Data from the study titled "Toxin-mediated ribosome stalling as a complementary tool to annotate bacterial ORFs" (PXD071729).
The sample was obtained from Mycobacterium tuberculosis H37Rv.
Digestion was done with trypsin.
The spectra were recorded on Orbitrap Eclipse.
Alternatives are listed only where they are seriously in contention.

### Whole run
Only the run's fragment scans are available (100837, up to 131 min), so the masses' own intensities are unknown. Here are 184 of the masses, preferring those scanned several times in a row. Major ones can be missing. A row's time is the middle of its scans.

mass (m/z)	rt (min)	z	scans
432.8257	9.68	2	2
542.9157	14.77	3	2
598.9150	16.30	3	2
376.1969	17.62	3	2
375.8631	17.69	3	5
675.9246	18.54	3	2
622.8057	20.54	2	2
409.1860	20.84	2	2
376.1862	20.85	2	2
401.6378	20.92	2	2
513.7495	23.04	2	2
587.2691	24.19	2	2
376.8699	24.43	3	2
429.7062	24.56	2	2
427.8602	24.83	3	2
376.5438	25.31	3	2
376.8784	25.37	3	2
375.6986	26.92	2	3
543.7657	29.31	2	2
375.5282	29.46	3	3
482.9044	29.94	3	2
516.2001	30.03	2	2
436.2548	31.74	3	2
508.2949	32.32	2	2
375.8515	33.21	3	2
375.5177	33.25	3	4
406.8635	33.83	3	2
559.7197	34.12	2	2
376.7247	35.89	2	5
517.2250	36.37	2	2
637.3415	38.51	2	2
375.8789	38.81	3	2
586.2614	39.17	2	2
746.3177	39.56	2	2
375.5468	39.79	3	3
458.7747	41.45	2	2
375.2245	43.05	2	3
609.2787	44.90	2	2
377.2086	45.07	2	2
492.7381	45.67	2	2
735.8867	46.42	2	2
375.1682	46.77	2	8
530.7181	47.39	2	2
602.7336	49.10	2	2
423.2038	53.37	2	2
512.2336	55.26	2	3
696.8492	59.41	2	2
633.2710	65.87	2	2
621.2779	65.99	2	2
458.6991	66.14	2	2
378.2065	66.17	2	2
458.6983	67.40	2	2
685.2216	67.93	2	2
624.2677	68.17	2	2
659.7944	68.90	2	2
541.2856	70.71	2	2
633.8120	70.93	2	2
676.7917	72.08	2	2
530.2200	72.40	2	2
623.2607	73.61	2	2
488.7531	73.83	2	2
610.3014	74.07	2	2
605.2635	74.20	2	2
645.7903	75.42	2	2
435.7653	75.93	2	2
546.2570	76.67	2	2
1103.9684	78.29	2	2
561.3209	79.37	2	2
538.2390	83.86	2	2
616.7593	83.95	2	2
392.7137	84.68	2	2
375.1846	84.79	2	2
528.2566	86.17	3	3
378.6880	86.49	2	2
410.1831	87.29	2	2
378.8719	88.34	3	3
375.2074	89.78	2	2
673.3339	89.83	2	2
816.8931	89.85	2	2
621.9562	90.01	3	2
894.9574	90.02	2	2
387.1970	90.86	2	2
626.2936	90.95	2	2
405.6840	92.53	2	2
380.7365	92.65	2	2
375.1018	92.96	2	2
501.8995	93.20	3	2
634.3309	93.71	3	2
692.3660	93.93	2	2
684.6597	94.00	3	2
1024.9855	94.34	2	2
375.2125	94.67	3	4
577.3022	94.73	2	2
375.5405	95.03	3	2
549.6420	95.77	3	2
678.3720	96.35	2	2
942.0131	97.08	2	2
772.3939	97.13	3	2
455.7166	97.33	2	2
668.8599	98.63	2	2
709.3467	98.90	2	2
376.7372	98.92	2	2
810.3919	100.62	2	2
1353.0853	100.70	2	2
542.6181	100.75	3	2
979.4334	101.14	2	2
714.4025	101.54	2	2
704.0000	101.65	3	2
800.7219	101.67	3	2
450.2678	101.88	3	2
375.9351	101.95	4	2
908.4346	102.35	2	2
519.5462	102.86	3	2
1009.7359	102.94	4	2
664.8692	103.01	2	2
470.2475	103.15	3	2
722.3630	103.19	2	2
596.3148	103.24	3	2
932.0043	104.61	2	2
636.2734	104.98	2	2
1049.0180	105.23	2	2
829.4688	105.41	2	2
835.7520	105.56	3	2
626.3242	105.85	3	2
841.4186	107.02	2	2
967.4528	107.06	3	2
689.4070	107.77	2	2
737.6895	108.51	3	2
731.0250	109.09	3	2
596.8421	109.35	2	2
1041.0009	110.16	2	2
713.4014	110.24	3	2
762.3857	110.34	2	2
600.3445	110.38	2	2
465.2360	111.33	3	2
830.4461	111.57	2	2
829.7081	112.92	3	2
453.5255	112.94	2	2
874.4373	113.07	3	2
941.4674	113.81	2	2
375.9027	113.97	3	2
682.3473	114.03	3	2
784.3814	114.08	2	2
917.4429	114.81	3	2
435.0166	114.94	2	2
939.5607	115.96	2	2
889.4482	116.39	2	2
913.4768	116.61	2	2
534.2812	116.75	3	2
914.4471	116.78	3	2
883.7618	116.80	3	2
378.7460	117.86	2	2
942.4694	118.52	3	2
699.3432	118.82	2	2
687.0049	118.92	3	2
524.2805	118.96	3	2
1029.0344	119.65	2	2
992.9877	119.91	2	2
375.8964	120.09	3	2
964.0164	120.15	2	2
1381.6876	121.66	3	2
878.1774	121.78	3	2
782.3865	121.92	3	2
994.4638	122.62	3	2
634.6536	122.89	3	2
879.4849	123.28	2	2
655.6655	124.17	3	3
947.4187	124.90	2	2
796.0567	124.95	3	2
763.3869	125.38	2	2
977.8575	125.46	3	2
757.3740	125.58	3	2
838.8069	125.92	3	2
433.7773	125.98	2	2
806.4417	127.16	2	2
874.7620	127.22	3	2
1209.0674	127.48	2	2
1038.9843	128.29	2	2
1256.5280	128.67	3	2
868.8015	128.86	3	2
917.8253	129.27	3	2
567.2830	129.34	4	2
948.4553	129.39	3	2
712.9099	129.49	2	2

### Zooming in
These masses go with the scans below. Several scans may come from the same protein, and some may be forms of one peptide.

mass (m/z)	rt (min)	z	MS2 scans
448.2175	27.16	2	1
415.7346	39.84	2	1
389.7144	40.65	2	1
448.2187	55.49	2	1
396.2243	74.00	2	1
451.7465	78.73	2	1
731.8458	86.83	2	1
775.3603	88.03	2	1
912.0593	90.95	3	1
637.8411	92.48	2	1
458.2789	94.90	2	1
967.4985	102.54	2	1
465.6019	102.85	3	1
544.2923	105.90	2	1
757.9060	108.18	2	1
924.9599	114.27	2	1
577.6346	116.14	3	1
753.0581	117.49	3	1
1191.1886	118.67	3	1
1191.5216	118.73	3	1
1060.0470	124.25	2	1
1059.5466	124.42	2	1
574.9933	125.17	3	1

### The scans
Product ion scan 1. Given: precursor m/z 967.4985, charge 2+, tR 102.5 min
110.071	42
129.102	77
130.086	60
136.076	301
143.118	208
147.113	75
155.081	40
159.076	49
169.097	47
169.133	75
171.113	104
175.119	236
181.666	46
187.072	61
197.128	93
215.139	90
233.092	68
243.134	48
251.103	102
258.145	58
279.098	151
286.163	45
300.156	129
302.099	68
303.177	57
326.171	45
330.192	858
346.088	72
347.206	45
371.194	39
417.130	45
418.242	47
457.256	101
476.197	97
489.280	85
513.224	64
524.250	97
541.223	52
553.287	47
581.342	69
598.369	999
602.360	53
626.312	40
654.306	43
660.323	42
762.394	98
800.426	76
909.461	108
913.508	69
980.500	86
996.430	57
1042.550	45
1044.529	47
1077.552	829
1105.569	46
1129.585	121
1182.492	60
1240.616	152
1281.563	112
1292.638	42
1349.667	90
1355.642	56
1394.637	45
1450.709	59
Call: GIELATGYSELSDPVVQR
Confidence in the match: 99%
Source protein: Lysine--tRNA ligase 1 (lysS1, P9WFU9)
Peak identities: 136.08 Imm-Y; 143.12 a2; 171.11 b2; 175.12 y1; 300.16 b3; 303.18 y2; 581.34 y5-NH3; 598.37 y5; 800.43 y7; 913.51 y8; 1042.55 y9; 1129.59 y10; 1292.64 y11; 1349.67 y12; 1450.71 y13
Apparently also in the isolation window: YDADDDYPAFC[Carbamidomethyl]IAAATR [z=2] - 279.10 b2; 347.21 y3; 418.24 y4; 489.28 y5; 602.36 y6; 762.39 y7; 909.46 y8; 980.50 y9; 1077.55 y10; 1240.62 y11; 1355.64 y12

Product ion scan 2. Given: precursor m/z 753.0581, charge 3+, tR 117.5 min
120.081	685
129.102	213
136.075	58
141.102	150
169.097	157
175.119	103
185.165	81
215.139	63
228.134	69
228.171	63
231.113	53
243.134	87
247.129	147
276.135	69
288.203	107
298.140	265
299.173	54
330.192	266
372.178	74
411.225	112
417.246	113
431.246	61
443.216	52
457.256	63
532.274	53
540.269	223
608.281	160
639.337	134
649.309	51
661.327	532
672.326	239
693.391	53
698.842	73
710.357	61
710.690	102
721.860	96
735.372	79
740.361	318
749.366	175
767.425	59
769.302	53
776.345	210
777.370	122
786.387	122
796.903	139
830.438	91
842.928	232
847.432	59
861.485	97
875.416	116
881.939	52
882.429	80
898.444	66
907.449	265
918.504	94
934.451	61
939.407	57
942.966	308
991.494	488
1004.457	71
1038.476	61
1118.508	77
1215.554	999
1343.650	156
Call: AGVAGGGEDGKPATEVTITSVLLD
Confidence in the match: 90%
Source protein: Probable peptidyl-prolyl cis-trans isomerase B (ppiB, P9WHW1)
Peak identities: 228.13 b3; 247.13 y2; 299.17 b4; 649.31 b15++; 698.84 b16++; 740.36 b17-H2O++; 749.37 b17++; 796.90 b18-H2O++; 847.43 b19-H2O++; 861.49 y8; 942.97 y19-NH3++
Apparently also in the isolation window: GAFPAELEVKPNEVDEDELR [z=3] - 175.12 y1; 276.14 b3; 288.20 y2; 417.25 y3; 532.27 y4; 776.35 y6; 875.42 y7; 1004.46 y8; 1118.51 y9; 1215.55 y10; 1343.65 y11

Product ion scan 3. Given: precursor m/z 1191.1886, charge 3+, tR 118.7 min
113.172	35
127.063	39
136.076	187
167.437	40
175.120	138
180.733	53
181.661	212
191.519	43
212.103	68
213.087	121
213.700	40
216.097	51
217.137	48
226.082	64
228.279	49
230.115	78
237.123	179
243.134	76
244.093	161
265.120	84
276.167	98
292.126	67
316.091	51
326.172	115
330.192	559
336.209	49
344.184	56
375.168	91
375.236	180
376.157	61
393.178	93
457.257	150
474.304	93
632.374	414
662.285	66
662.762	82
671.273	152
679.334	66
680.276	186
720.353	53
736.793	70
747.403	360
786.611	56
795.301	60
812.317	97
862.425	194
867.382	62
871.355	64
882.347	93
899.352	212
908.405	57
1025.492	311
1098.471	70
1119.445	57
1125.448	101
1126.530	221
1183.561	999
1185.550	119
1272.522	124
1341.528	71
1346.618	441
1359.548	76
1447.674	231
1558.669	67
Call: NEGADSTHSPEFSMLETYQTYGTYDDSAVVTR
Confidence in the match: 99%
Source protein: Lysine--tRNA ligase 1 (lysS1, P9WFU9)
Peak identities: 136.08 Imm-Y; 175.12 y1; 212.10 QT-H2O internal; 216.10 a2; 226.08 b2-H2O; 230.12 QT internal; 237.12 TY-CO internal; 243.13 LE internal; 244.09 b2; 265.12 TY internal; 276.17 y2; 326.17 LET-H2O internal; 344.18 LET internal; 375.17 TYQ-H2O internal; 375.24 y3; 393.18 TYQ internal; 474.30 y4; 632.37 y6; 671.27 b13-H2O++; 680.28 b13++; 736.79 b14-H2O++; 747.40 y7; 812.32 b8; 862.43 y8; 871.36 a9; 899.35 b9; 1025.49 y9; 1125.45 b11; 1126.53 y10; 1183.56 y11; 1272.52 b12; 1341.53 b13-H2O; 1346.62 y12; 1359.55 b13; 1447.67 y13

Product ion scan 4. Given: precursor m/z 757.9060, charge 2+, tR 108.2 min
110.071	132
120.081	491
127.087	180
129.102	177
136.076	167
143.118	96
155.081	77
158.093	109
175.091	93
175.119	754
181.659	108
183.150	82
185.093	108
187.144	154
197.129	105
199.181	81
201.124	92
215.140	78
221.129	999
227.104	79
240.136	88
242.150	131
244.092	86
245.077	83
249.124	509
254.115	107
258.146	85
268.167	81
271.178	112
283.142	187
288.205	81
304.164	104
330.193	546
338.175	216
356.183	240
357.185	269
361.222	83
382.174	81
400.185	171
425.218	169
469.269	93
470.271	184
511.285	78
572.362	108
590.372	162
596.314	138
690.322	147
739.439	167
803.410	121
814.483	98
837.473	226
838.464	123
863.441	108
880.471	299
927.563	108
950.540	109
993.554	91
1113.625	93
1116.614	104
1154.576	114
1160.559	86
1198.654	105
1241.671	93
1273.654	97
Call: AMAQDAINAVLIER
Confidence in the match: 60%
Source protein: uroporphyrinogen-III C-methyltransferase (cysG, I6X5I7), if the peptide is right
Peak identities: 158.09 y1-NH3; 175.09 a2; 175.12 y1; 304.16 y2; 814.48 y7; 927.56 y8; 1113.63 y10; 1241.67 y11

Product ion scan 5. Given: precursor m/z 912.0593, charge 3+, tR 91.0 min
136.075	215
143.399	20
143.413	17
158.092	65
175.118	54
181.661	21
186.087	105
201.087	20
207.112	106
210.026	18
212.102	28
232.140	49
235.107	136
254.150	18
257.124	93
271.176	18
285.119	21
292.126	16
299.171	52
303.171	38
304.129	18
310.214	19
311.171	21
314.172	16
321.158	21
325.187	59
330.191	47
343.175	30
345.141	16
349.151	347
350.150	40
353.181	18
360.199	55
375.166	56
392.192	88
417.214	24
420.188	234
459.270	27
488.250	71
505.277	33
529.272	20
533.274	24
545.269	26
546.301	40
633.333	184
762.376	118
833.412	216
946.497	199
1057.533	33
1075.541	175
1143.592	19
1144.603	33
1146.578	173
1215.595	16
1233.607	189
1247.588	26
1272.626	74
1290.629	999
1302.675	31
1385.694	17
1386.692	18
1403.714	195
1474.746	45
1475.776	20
Call: not identified
Some peaks fit a peptide that may have been co-isolated: YANAIGSAELAESSVQGR [z=2] - 175.12 y1; 232.14 y2; 235.11 b2; 349.15 b3; 360.20 y3; 420.19 b4; 459.27 y4; 533.27 b5; 546.30 y5; 633.33 y6; 762.38 y7; 833.41 y8; 946.50 y9; 1075.54 y10; 1146.58 y11; 1233.61 y12; 1290.63 y13; 1403.71 y14; 1474.75 y15

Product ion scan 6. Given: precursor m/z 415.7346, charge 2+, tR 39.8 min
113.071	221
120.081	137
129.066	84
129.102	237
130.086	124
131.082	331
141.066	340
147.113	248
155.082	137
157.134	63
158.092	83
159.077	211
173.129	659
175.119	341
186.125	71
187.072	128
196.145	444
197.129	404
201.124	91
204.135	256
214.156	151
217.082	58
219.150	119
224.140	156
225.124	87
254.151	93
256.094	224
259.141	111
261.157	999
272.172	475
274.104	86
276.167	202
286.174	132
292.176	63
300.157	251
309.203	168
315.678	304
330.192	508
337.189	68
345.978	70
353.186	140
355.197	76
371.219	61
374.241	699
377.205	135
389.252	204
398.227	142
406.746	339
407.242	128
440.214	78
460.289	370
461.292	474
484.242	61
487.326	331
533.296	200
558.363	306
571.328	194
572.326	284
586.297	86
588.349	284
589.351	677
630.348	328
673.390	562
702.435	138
Call: SIPGVTEK
Confidence in the match: 90%
Source protein: Lysine--tRNA ligase 1 (lysS1, P9WFU9)
Peak identities: 129.10 y1-H2O; 130.09 y1-NH3; 147.11 y1; 173.13 a2; 201.12 b2; 315.68 y6++; 337.19 b4-H2O; 355.20 b4; 377.21 y3; 533.30 y5; 630.35 y6
Apparently also in the isolation window: GTDALIGGK [z=2] - 159.08 b2; 204.14 y2; 261.16 y3; 274.10 b3; 374.24 y4; 487.33 y5; 558.36 y6; 673.39 y7

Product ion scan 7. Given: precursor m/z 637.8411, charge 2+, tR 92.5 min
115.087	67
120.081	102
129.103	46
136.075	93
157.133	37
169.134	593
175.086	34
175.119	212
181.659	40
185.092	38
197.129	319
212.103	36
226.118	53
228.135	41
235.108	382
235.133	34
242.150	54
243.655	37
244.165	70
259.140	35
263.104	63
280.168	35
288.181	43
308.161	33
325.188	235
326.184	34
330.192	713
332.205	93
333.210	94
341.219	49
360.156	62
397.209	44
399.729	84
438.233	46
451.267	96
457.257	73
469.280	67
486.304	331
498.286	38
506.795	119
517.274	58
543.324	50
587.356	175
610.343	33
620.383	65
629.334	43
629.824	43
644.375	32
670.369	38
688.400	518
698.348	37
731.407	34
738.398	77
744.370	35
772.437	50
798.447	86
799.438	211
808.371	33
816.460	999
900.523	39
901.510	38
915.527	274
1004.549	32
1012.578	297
Call: DFPVQTTPLTR
Confidence in the match: 99%
Source protein: Lysine--tRNA ligase 1 (lysS1, P9WFU9)
Peak identities: 120.08 Imm-F; 169.13 PV-CO internal; 175.12 y1; 197.13 PV internal; 228.14 VQ internal; 235.11 a2; 259.14 y2-NH3; 263.10 b2; 325.19 PVQ internal; 360.16 b3; 399.73 y7-H2O++; 469.28 y4-NH3; 486.30 y4; 506.80 y9++; 587.36 y5; 629.33 p-NH3++; 688.40 y6; 798.45 y7-H2O; 799.44 y7-NH3; 816.46 y7; 915.53 y8; 1012.58 y9

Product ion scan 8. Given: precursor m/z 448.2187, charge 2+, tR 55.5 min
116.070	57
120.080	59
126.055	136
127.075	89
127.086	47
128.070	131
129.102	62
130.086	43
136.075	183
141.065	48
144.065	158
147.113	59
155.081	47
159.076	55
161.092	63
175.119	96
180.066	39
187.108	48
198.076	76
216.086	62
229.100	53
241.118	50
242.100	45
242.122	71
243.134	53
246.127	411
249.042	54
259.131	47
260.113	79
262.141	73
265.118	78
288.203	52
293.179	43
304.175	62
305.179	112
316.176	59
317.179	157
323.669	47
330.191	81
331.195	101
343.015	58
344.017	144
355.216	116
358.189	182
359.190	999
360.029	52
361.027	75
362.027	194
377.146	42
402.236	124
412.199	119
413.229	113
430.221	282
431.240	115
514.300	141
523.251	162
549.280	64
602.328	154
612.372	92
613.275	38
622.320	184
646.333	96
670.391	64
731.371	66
Call: C[Carbamidomethyl]IVGGFDK
Confidence in the match: 90%
Source protein: Lysine--tRNA ligase 1 (lysS1, P9WFU9)
Peak identities: 120.08 Imm-F; 129.10 y1-H2O; 130.09 y1-NH3; 147.11 y1; 246.13 a2; 262.14 y2; 412.20 b4-H2O; 523.25 y5; 622.32 y6

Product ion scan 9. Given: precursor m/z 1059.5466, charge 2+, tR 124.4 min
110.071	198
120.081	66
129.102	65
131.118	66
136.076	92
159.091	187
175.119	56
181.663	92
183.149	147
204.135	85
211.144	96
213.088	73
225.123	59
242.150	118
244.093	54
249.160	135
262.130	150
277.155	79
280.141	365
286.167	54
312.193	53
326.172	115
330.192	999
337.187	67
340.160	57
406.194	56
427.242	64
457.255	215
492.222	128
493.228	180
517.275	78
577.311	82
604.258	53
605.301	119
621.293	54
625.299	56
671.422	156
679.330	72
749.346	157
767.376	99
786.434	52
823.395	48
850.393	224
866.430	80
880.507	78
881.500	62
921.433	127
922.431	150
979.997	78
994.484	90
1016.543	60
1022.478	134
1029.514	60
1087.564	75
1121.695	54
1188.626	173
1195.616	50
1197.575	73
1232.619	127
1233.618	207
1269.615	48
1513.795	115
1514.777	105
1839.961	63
Call: AAHPDLPIDTATEDIVGVAGR
Confidence in the match: 90%
Source protein: Lysine--tRNA ligase 1 (lysS1, P9WFU9)
Peak identities: 110.07 Imm-H; 175.12 y1; 262.13 b3-H2O; 280.14 b3; 326.17 PDL internal; 492.22 b5; 577.31 a6; 605.30 b6; 671.42 y7; 980.00 y19-NH3++; 1016.54 y10; 1087.56 y11; 1188.63 y12; 1513.80 y15
Apparently also in the isolation window: LQADTTHVQSLQDFWGDPLTATGAQSSDGK [z=3] - 204.14 y2; 242.15 b2; 406.19 y4; 493.23 y5; 749.35 y8; 850.39 y9; 921.43 y10; 1022.48 y11; 1232.62 y13

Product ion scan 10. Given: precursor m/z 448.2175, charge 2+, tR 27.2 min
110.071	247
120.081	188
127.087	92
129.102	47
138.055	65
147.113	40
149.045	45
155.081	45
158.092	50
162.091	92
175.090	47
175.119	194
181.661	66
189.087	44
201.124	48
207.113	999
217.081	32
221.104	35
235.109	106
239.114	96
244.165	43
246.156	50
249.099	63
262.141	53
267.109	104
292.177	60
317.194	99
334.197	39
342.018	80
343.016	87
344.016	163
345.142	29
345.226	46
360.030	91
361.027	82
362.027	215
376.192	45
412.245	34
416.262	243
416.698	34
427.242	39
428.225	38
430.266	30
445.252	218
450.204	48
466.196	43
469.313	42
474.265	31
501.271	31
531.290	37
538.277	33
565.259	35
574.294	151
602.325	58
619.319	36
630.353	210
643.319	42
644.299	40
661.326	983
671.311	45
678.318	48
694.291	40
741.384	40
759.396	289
Call: SFSEQAAR
Confidence in the match: 99%
Source protein: 2'-acyl-2-O-sulfo-trehalose (hydroxy)phthioceranyltransferase PapA1 (papA1, P9WIK9)
Peak identities: 120.08 Imm-F; 158.09 y1-NH3; 175.12 y1; 189.09 SE-CO internal; 207.11 a2; 217.08 SE internal; 235.11 b2; 246.16 y2; 317.19 y3; 345.14 SEQ internal; 427.24 y4-H2O; 428.23 y4-NH3; 445.25 y4; 574.29 y5; 643.32 y6-H2O; 644.30 y6-NH3; 661.33 y6
Apparently also in the isolation window: HEVDAGLR [z=2] - 267.11 b2; 345.23 y3; 416.26 y4; 531.29 y5; 630.35 y6; 759.40 y7

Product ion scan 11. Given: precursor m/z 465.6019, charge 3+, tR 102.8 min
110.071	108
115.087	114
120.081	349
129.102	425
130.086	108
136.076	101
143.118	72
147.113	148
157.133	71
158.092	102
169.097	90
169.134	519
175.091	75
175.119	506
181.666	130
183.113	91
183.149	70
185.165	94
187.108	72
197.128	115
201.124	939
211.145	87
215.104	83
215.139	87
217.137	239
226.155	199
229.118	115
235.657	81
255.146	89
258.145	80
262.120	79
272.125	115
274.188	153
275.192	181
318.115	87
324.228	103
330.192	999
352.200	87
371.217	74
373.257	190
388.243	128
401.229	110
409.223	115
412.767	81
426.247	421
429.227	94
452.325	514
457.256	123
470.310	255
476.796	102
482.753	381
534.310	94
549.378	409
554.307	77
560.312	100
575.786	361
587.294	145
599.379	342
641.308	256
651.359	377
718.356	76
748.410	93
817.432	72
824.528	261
Call: DLVDGAPKPLLEK
Confidence in the match: 99%
Source protein: Large ribosomal subunit protein bL12 (rplL, P9WHE3)
Peak identities: 129.10 y1-H2O; 130.09 y1-NH3; 147.11 y1; 201.12 a2; 229.12 b2; 258.15 y2-H2O; 412.77 y7++; 476.80 y9++; 534.31 y10++; 599.38 y5; 824.53 y7

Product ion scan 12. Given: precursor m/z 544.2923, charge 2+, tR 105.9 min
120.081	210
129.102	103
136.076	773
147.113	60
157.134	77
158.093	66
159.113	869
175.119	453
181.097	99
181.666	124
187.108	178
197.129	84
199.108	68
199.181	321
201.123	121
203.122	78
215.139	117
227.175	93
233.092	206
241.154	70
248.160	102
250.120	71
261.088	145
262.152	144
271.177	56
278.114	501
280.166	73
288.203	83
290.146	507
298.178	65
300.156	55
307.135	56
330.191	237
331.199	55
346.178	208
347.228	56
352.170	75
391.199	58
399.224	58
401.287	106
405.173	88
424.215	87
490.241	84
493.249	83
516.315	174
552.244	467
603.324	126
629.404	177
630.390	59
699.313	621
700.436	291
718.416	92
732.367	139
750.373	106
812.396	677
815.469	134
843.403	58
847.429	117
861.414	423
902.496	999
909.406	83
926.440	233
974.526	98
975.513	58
Call: LIEELWER
Confidence in the match: 90%
Source protein: Lysine--tRNA ligase 1 (lysS1, P9WFU9)
Peak identities: 158.09 y1-NH3; 175.12 y1; 199.18 a2; 227.18 b2; 490.24 y3; 603.32 y4; 732.37 y5; 843.40 y6-H2O; 861.41 y6
Apparently also in the isolation window: SVSDALDILR [z=2] - 187.11 b2; 288.20 y2; 401.29 y3; 516.32 y4; 700.44 y6; 902.50 y8

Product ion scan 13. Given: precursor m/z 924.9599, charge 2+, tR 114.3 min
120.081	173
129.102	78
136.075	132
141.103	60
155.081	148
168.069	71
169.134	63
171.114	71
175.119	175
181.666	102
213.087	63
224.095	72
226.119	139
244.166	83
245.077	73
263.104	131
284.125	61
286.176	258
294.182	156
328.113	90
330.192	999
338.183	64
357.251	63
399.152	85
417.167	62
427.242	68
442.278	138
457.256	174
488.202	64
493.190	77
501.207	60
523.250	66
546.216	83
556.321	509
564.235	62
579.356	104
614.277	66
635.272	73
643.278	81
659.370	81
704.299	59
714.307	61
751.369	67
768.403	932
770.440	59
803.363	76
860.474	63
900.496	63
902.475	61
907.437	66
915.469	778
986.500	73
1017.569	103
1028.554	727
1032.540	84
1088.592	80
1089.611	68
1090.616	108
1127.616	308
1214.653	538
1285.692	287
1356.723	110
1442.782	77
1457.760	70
Call: FDETAASVLFPDNPVAR
Confidence in the match: 99%
Source protein: 2'-acyl-2-O-sulfo-trehalose (hydroxy)phthioceranyltransferase PapA1 (papA1, P9WIK9)
Peak identities: 120.08 Imm-F; 171.11 VA internal; 175.12 y1; 213.09 PD internal; 245.08 DE internal; 263.10 b2; 442.28 y4; 493.19 b4; 523.25 PDNPV internal; 546.22 b5-H2O; 556.32 y5; 564.24 b5; 635.27 b6; 704.30 b7-H2O; 751.37 y7-NH3; 768.40 y7; 803.36 b8-H2O; 915.47 y8; 1028.55 y9; 1127.62 y10; 1214.65 y11; 1285.69 y12; 1356.72 y13; 1457.76 y14

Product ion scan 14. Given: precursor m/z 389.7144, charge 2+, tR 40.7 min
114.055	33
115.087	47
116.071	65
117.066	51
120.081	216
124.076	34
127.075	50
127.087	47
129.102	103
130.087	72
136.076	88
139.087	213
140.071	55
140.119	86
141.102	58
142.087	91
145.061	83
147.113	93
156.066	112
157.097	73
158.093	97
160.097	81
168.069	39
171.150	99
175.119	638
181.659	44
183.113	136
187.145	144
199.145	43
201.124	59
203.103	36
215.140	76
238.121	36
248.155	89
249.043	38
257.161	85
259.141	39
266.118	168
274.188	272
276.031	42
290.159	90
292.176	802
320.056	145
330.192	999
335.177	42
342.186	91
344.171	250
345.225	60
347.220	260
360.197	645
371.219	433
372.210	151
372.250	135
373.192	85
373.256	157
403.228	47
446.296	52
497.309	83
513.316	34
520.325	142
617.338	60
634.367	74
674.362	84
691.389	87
Call: SGNFVVR
Confidence in the match: 99%
Source protein: uroporphyrinogen-III C-methyltransferase (cysG, I6X5I7)
Peak identities: 117.07 a2; 120.08 Imm-F; 145.06 b2; 158.09 y1-NH3; 175.12 y1; 257.16 y2-NH3; 274.19 y2; 373.26 y3; 520.33 y4; 617.34 y5-NH3; 634.37 y5; 674.36 y6-NH3; 691.39 y6

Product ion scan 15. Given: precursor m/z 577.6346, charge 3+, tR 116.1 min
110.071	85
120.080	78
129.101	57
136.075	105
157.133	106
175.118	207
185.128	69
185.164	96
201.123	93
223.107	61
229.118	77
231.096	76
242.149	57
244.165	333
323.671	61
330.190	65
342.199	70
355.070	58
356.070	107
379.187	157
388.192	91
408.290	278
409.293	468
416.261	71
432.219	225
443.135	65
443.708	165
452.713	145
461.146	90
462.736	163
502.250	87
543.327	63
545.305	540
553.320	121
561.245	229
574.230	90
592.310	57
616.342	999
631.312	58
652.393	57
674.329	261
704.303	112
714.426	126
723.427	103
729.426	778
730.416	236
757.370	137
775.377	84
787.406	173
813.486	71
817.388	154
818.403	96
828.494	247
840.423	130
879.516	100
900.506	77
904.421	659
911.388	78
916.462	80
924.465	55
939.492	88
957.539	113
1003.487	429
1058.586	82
Call: LTTSPMLAVLQC[Carbamidomethyl]GDPK
Confidence in the match: 90%
Source protein: Probable peptidyl-prolyl cis-trans isomerase B (ppiB, P9WHW1)
Peak identities: 129.10 y1-H2O; 244.17 y2; 631.31 b6; 704.30 y6; 817.39 y7; 916.46 y8
Apparently also in the isolation window: M[Oxidation]RQEITEVIALQER [z=3] - 175.12 y1; 432.22 y3; 545.31 y4; 561.25 b4; 616.34 y5; 674.33 b5; 729.43 y6; 775.38 b6; 828.49 y7; 904.42 b7; 957.54 y8; 1003.49 b8; 1058.59 y9

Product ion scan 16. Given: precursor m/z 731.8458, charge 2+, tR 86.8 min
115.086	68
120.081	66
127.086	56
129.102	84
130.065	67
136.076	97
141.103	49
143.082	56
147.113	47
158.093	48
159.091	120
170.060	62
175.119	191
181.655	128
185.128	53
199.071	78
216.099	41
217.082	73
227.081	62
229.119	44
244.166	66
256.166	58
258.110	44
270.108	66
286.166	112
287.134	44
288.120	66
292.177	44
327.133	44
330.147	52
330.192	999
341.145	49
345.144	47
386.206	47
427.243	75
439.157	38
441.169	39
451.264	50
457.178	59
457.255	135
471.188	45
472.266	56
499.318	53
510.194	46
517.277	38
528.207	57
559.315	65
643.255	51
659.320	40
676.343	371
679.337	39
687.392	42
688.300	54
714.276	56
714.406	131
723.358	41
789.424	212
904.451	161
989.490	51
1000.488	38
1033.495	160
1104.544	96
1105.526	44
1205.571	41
Call: AADTAEDLPEQFR
Confidence in the match: 99%
Source protein: Lysine--tRNA ligase 1 (lysS1, P9WFU9)
Peak identities: 115.09 a2; 120.08 Imm-F; 143.08 b2; 158.09 y1-NH3; 175.12 y1; 258.11 b3; 270.11 ADT-H2O internal; 288.12 ADT internal; 341.15 b4-H2O; 386.21 y6-H2O++; 659.32 y5-NH3; 676.34 y5; 789.42 y6; 904.45 y7; 1033.50 y8; 1104.54 y9; 1205.57 y10

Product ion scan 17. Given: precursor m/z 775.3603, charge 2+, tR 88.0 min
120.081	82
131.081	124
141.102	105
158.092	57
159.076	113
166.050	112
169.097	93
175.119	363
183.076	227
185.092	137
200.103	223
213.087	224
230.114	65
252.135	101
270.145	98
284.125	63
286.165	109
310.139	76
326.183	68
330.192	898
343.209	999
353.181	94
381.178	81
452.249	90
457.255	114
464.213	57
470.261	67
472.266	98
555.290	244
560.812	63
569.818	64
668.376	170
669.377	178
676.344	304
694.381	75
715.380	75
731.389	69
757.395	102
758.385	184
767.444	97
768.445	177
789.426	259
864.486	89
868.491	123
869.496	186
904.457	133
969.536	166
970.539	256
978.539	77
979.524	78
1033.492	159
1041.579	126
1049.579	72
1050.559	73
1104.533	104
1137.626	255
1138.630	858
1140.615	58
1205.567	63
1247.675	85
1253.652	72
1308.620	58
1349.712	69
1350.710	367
Compared with scan 16, this peptide measures about 87.03 Da heavier. Recurring here: scan 16's y1, y5, y6, y7, y8, y9 and y10. Shifted by that mass: that scan's b2 to 230.11 (b3 here).
Call: SAADTAEDLPEQFR
Confidence in the match: 99%
Source protein: Lysine--tRNA ligase 1 (lysS1, P9WFU9)
Peak identities: 120.08 Imm-F; 131.08 a2; 158.09 y1-NH3; 159.08 b2; 175.12 y1; 230.11 b3; 676.34 y5; 789.43 y6; 904.46 y7; 1033.49 y8; 1104.53 y9; 1205.57 y10
Apparently also in the isolation window: AQPDPATTVLPDPAR [z=2] - 200.10 b2; 343.21 y3; 555.29 y5; 668.38 y6; 767.44 y7; 868.49 y8; 969.54 y9; 1137.63 y11; 1349.71 y13

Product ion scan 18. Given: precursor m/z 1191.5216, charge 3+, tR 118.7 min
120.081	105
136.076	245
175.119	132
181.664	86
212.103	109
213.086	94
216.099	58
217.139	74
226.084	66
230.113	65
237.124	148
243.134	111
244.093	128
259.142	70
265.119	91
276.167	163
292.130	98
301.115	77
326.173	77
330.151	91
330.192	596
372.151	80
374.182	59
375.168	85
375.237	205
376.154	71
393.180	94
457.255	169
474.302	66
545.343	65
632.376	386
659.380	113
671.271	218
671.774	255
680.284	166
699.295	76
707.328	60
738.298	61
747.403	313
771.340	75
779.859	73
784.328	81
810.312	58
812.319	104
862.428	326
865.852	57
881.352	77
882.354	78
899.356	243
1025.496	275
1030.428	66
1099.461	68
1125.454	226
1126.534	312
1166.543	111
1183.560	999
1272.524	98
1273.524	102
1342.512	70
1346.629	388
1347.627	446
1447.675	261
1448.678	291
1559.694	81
Call: NEGADSTHSPEFSMLETYQTYGTYDDSAVVTR as its M+1 isotope
Confidence in the match: 98%
Source protein: Lysine--tRNA ligase 1 (lysS1, P9WFU9)
Peak identities: 120.08 Imm-F; 136.08 Imm-Y; 175.12 y1; 212.10 QT-H2O internal; 216.10 a2; 226.08 b2-H2O; 230.11 QT internal; 237.12 TY-CO internal; 243.13 LE internal; 244.09 b2; 259.14 y2-NH3; 265.12 TY internal; 276.17 y2; 292.13 YQ internal; 301.12 b3; 372.15 b4; 375.17 TYQ-H2O internal; 375.24 y3; 393.18 TYQ internal; 474.30 y4; 545.34 y5; 632.38 y6; 671.27 b13-H2O++; 671.77 b13-NH3++; 680.28 b13++; 747.40 y7; 779.86 y14-NH3++; 784.33 a8; 812.32 b8; 862.43 y8; 881.35 b9-H2O; 882.35 b9-H2O 13C; 899.36 b9; 1025.50 y9; 1125.45 b11; 1126.53 y10; 1166.54 y11-NH3; 1183.56 y11; 1272.52 b12; 1273.52 b12 13C; 1342.51 b13-NH3; 1346.63 y12; 1347.63 y12 13C; 1447.68 y13; 1448.68 y13 13C

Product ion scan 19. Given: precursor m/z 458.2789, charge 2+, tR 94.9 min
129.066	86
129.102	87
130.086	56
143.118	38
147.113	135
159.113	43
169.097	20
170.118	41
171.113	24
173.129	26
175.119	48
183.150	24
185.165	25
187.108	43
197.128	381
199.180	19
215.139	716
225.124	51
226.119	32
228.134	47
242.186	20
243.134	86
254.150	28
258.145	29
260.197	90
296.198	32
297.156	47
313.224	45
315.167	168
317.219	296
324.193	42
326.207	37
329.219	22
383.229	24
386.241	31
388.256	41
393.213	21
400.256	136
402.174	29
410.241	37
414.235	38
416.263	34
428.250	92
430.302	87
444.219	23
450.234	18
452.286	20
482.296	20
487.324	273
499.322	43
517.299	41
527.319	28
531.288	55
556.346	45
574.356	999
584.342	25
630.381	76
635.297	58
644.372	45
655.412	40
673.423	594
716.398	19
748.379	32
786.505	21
Call: EIVSGLGLK
Confidence in the match: 99%
Source protein: Large ribosomal subunit protein bL12 (rplL, P9WHE3)
Peak identities: 129.10 y1-H2O; 130.09 y1-NH3; 143.12 GL-CO internal; 147.11 y1; 159.11 VS-CO internal; 169.10 VS-H2O internal; 171.11 GL internal; 187.11 VS internal; 215.14 a2; 225.12 b2-H2O; 228.13 GLG internal; 242.19 y2-H2O; 243.13 b2; 258.15 SGL internal; 260.20 y2; 315.17 SGLG internal; 317.22 y3; 324.19 b3-H2O; 430.30 y4; 487.32 y5; 556.35 y6-H2O; 574.36 y6; 655.41 y7-H2O; 673.42 y7; 786.51 y8

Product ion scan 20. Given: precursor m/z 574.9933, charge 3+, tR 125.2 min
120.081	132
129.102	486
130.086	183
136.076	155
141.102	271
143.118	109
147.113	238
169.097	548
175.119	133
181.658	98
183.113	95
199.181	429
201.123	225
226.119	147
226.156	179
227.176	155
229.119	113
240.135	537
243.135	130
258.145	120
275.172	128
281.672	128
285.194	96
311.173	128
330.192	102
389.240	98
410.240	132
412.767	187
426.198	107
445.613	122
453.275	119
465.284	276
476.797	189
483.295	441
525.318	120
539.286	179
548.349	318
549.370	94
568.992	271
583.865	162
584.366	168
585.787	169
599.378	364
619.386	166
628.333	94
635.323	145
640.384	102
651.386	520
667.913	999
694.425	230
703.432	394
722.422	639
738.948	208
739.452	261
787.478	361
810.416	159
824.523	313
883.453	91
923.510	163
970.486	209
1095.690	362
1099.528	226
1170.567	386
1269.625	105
Compared with scan 11, this peptide measures about 328.17 Da heavier. Recurring here: that scan's y1, y5, y7, y7++ and y9++.
Call: EAKDLVDGAPKPLLEK
Confidence in the match: 90%
Source protein: Large ribosomal subunit protein bL12 (rplL, P9WHE3)
Peak identities: 129.10 y1-H2O; 130.09 y1-NH3; 147.11 y1; 258.15 y2-H2O; 311.17 b3-H2O; 389.24 y3; 412.77 y7++; 426.20 b4-H2O; 476.80 y9++; 539.29 b5-H2O; 568.99 p-H2O+++; 599.38 y5; 640.38 y12++; 824.52 y7

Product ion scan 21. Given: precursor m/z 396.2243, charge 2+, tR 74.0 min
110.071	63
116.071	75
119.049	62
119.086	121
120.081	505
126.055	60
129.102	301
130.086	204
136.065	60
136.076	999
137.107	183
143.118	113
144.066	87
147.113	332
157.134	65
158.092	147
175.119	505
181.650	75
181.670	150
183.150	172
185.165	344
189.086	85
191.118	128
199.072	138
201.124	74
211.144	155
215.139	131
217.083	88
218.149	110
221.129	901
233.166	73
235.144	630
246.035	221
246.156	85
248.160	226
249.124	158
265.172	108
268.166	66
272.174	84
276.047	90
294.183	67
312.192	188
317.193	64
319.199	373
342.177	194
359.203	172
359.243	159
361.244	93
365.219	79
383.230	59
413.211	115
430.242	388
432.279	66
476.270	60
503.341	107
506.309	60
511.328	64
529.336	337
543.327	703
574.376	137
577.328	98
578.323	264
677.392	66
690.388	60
Call: TFIAPSR
Confidence in the match: 98%
Source protein: Nudix hydrolase domain-containing protein (Rv3672c, I6XHX8)
Peak identities: 120.08 Imm-F; 158.09 y1-NH3; 175.12 y1; 221.13 a2; 249.12 b2; 342.18 y3-NH3; 359.20 y3; 413.21 y4-NH3; 430.24 y4; 543.33 y5; 690.39 y6

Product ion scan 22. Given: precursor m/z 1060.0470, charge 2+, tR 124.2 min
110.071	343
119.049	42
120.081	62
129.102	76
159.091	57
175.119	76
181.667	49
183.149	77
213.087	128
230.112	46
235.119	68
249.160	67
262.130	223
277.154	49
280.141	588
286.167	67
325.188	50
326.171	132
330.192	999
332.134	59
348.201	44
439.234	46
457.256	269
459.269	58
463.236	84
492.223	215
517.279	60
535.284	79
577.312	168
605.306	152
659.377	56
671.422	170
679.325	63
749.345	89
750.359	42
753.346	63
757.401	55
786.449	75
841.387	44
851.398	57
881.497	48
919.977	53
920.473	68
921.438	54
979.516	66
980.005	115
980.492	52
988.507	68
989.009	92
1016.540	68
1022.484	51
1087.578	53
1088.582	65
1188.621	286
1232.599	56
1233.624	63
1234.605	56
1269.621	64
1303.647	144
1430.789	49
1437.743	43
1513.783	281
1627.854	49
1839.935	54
Call: AAHPDLPIDTATEDIVGVAGR as its M+1 isotope
Confidence in the match: 99%
Source protein: Lysine--tRNA ligase 1 (lysS1, P9WFU9)
Peak identities: 110.07 Imm-H; 175.12 y1; 213.09 PD internal; 235.12 HP internal; 262.13 b3-H2O; 280.14 b3; 326.17 PDL internal; 459.27 y5; 492.22 b5; 535.28 y11-H2O++; 577.31 a6; 605.31 b6; 671.42 y7; 757.40 y15++; 786.45 y8; 919.98 y18++; 920.47 y18++ 13C; 979.52 y19-H2O++; 980.01 y19-NH3++; 988.51 y19++; 989.01 y19++ 13C; 1016.54 y10; 1087.58 y11; 1088.58 y11 13C; 1188.62 y12; 1303.65 y13; 1513.78 y15

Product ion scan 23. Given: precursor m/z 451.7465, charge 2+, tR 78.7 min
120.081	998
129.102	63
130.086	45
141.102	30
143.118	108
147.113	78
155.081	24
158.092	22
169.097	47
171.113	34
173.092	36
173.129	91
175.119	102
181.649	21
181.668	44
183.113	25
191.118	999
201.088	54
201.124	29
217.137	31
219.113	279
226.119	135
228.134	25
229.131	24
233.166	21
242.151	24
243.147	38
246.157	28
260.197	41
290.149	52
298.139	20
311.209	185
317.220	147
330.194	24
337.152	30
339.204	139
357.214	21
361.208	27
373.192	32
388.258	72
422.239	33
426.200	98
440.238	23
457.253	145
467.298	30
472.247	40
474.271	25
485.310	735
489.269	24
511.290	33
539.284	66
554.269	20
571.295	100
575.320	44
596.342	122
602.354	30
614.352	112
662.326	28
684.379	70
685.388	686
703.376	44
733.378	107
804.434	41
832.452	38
Call: AFINPANR
Confidence in the match: 99%
Source protein: Nudix hydrolase domain-containing protein (Rv3672c, I6XHX8)
Peak identities: 120.08 Imm-F; 158.09 y1-NH3; 175.12 y1; 191.12 a2; 219.11 b2; 229.13 y4++; 457.25 y4; 554.27 y5-NH3; 571.30 y5; 684.38 y6
Apparently also in the isolation window: AFAEPAGIK [z=2] - 147.11 y1; 260.20 y2; 290.15 b3; 317.22 y3; 388.26 y4; 485.31 y5; 614.35 y6; 685.39 y7

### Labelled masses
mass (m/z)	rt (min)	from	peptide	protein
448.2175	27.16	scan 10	SFSEQAAR	papA1
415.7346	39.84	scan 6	SIPGVTEK	lysS1
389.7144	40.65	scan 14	SGNFVVR	cysG
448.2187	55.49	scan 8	C[Carbamidomethyl]IVGGFDK	lysS1
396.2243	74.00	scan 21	TFIAPSR	Nudix hydrolase domain-containing protein (I6XHX8)
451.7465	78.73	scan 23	AFINPANR	Nudix hydrolase domain-containing protein (I6XHX8)
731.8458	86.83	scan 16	AADTAEDLPEQFR	lysS1
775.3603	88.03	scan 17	SAADTAEDLPEQFR	lysS1
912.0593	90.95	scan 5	no label	-
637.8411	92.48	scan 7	DFPVQTTPLTR	lysS1
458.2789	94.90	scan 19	EIVSGLGLK	rplL
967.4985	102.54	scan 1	GIELATGYSELSDPVVQR	lysS1
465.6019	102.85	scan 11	DLVDGAPKPLLEK	rplL
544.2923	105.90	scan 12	LIEELWER	lysS1
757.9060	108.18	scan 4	AMAQDAINAVLIER (uncertain)	cysG, if the peptide is right
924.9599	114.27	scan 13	FDETAASVLFPDNPVAR	papA1
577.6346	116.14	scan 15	LTTSPMLAVLQC[Carbamidomethyl]GDPK	ppiB
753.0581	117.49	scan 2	AGVAGGGEDGKPATEVTITSVLLD	ppiB
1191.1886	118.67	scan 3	NEGADSTHSPEFSMLETYQTYGTYDDSAVVTR	lysS1
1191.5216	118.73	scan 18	NEGADSTHSPEFSMLETYQTYGTYDDSAVVTR as its M+1 isotope	lysS1
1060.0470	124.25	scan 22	AAHPDLPIDTATEDIVGVAGR as its M+1 isotope	lysS1
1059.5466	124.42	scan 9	AAHPDLPIDTATEDIVGVAGR	lysS1
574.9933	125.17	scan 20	EAKDLVDGAPKPLLEK	rplL

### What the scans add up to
- Scans 1, 3, 6, 7, 8, 9, 12, 16, 17, 18 and 22: 9 peptides of Lysine--tRNA ligase 1 (lysS1, P9WFU9). These scans cover residues 2-15, 47-67, 241-248, 258-289, 371-378, 392-402, 406-413 and 420-437 of its 505 residues.
- Scans 2 and 15: 2 peptides of Probable peptidyl-prolyl cis-trans isomerase B (ppiB, P9WHW1). These scans cover residues 185-200 and 285-308 of its 308 residues.
- Scans 10 and 13: 2 peptides of 2'-acyl-2-O-sulfo-trehalose (hydroxy)phthioceranyltransferase PapA1 (papA1, P9WIK9). These scans cover residues 54-61 and 425-441 of its 511 residues.
- Scans 11, 19 and 20: 3 peptides of Large ribosomal subunit protein bL12 (rplL, P9WHE3). These scans cover residues 83-107 of its 130 residues.
- Scans 21 and 23: 2 peptides of Nudix hydrolase domain-containing protein (Rv3672c, I6XHX8). These scans cover residues 159-165 and 199-206 of its 273 residues.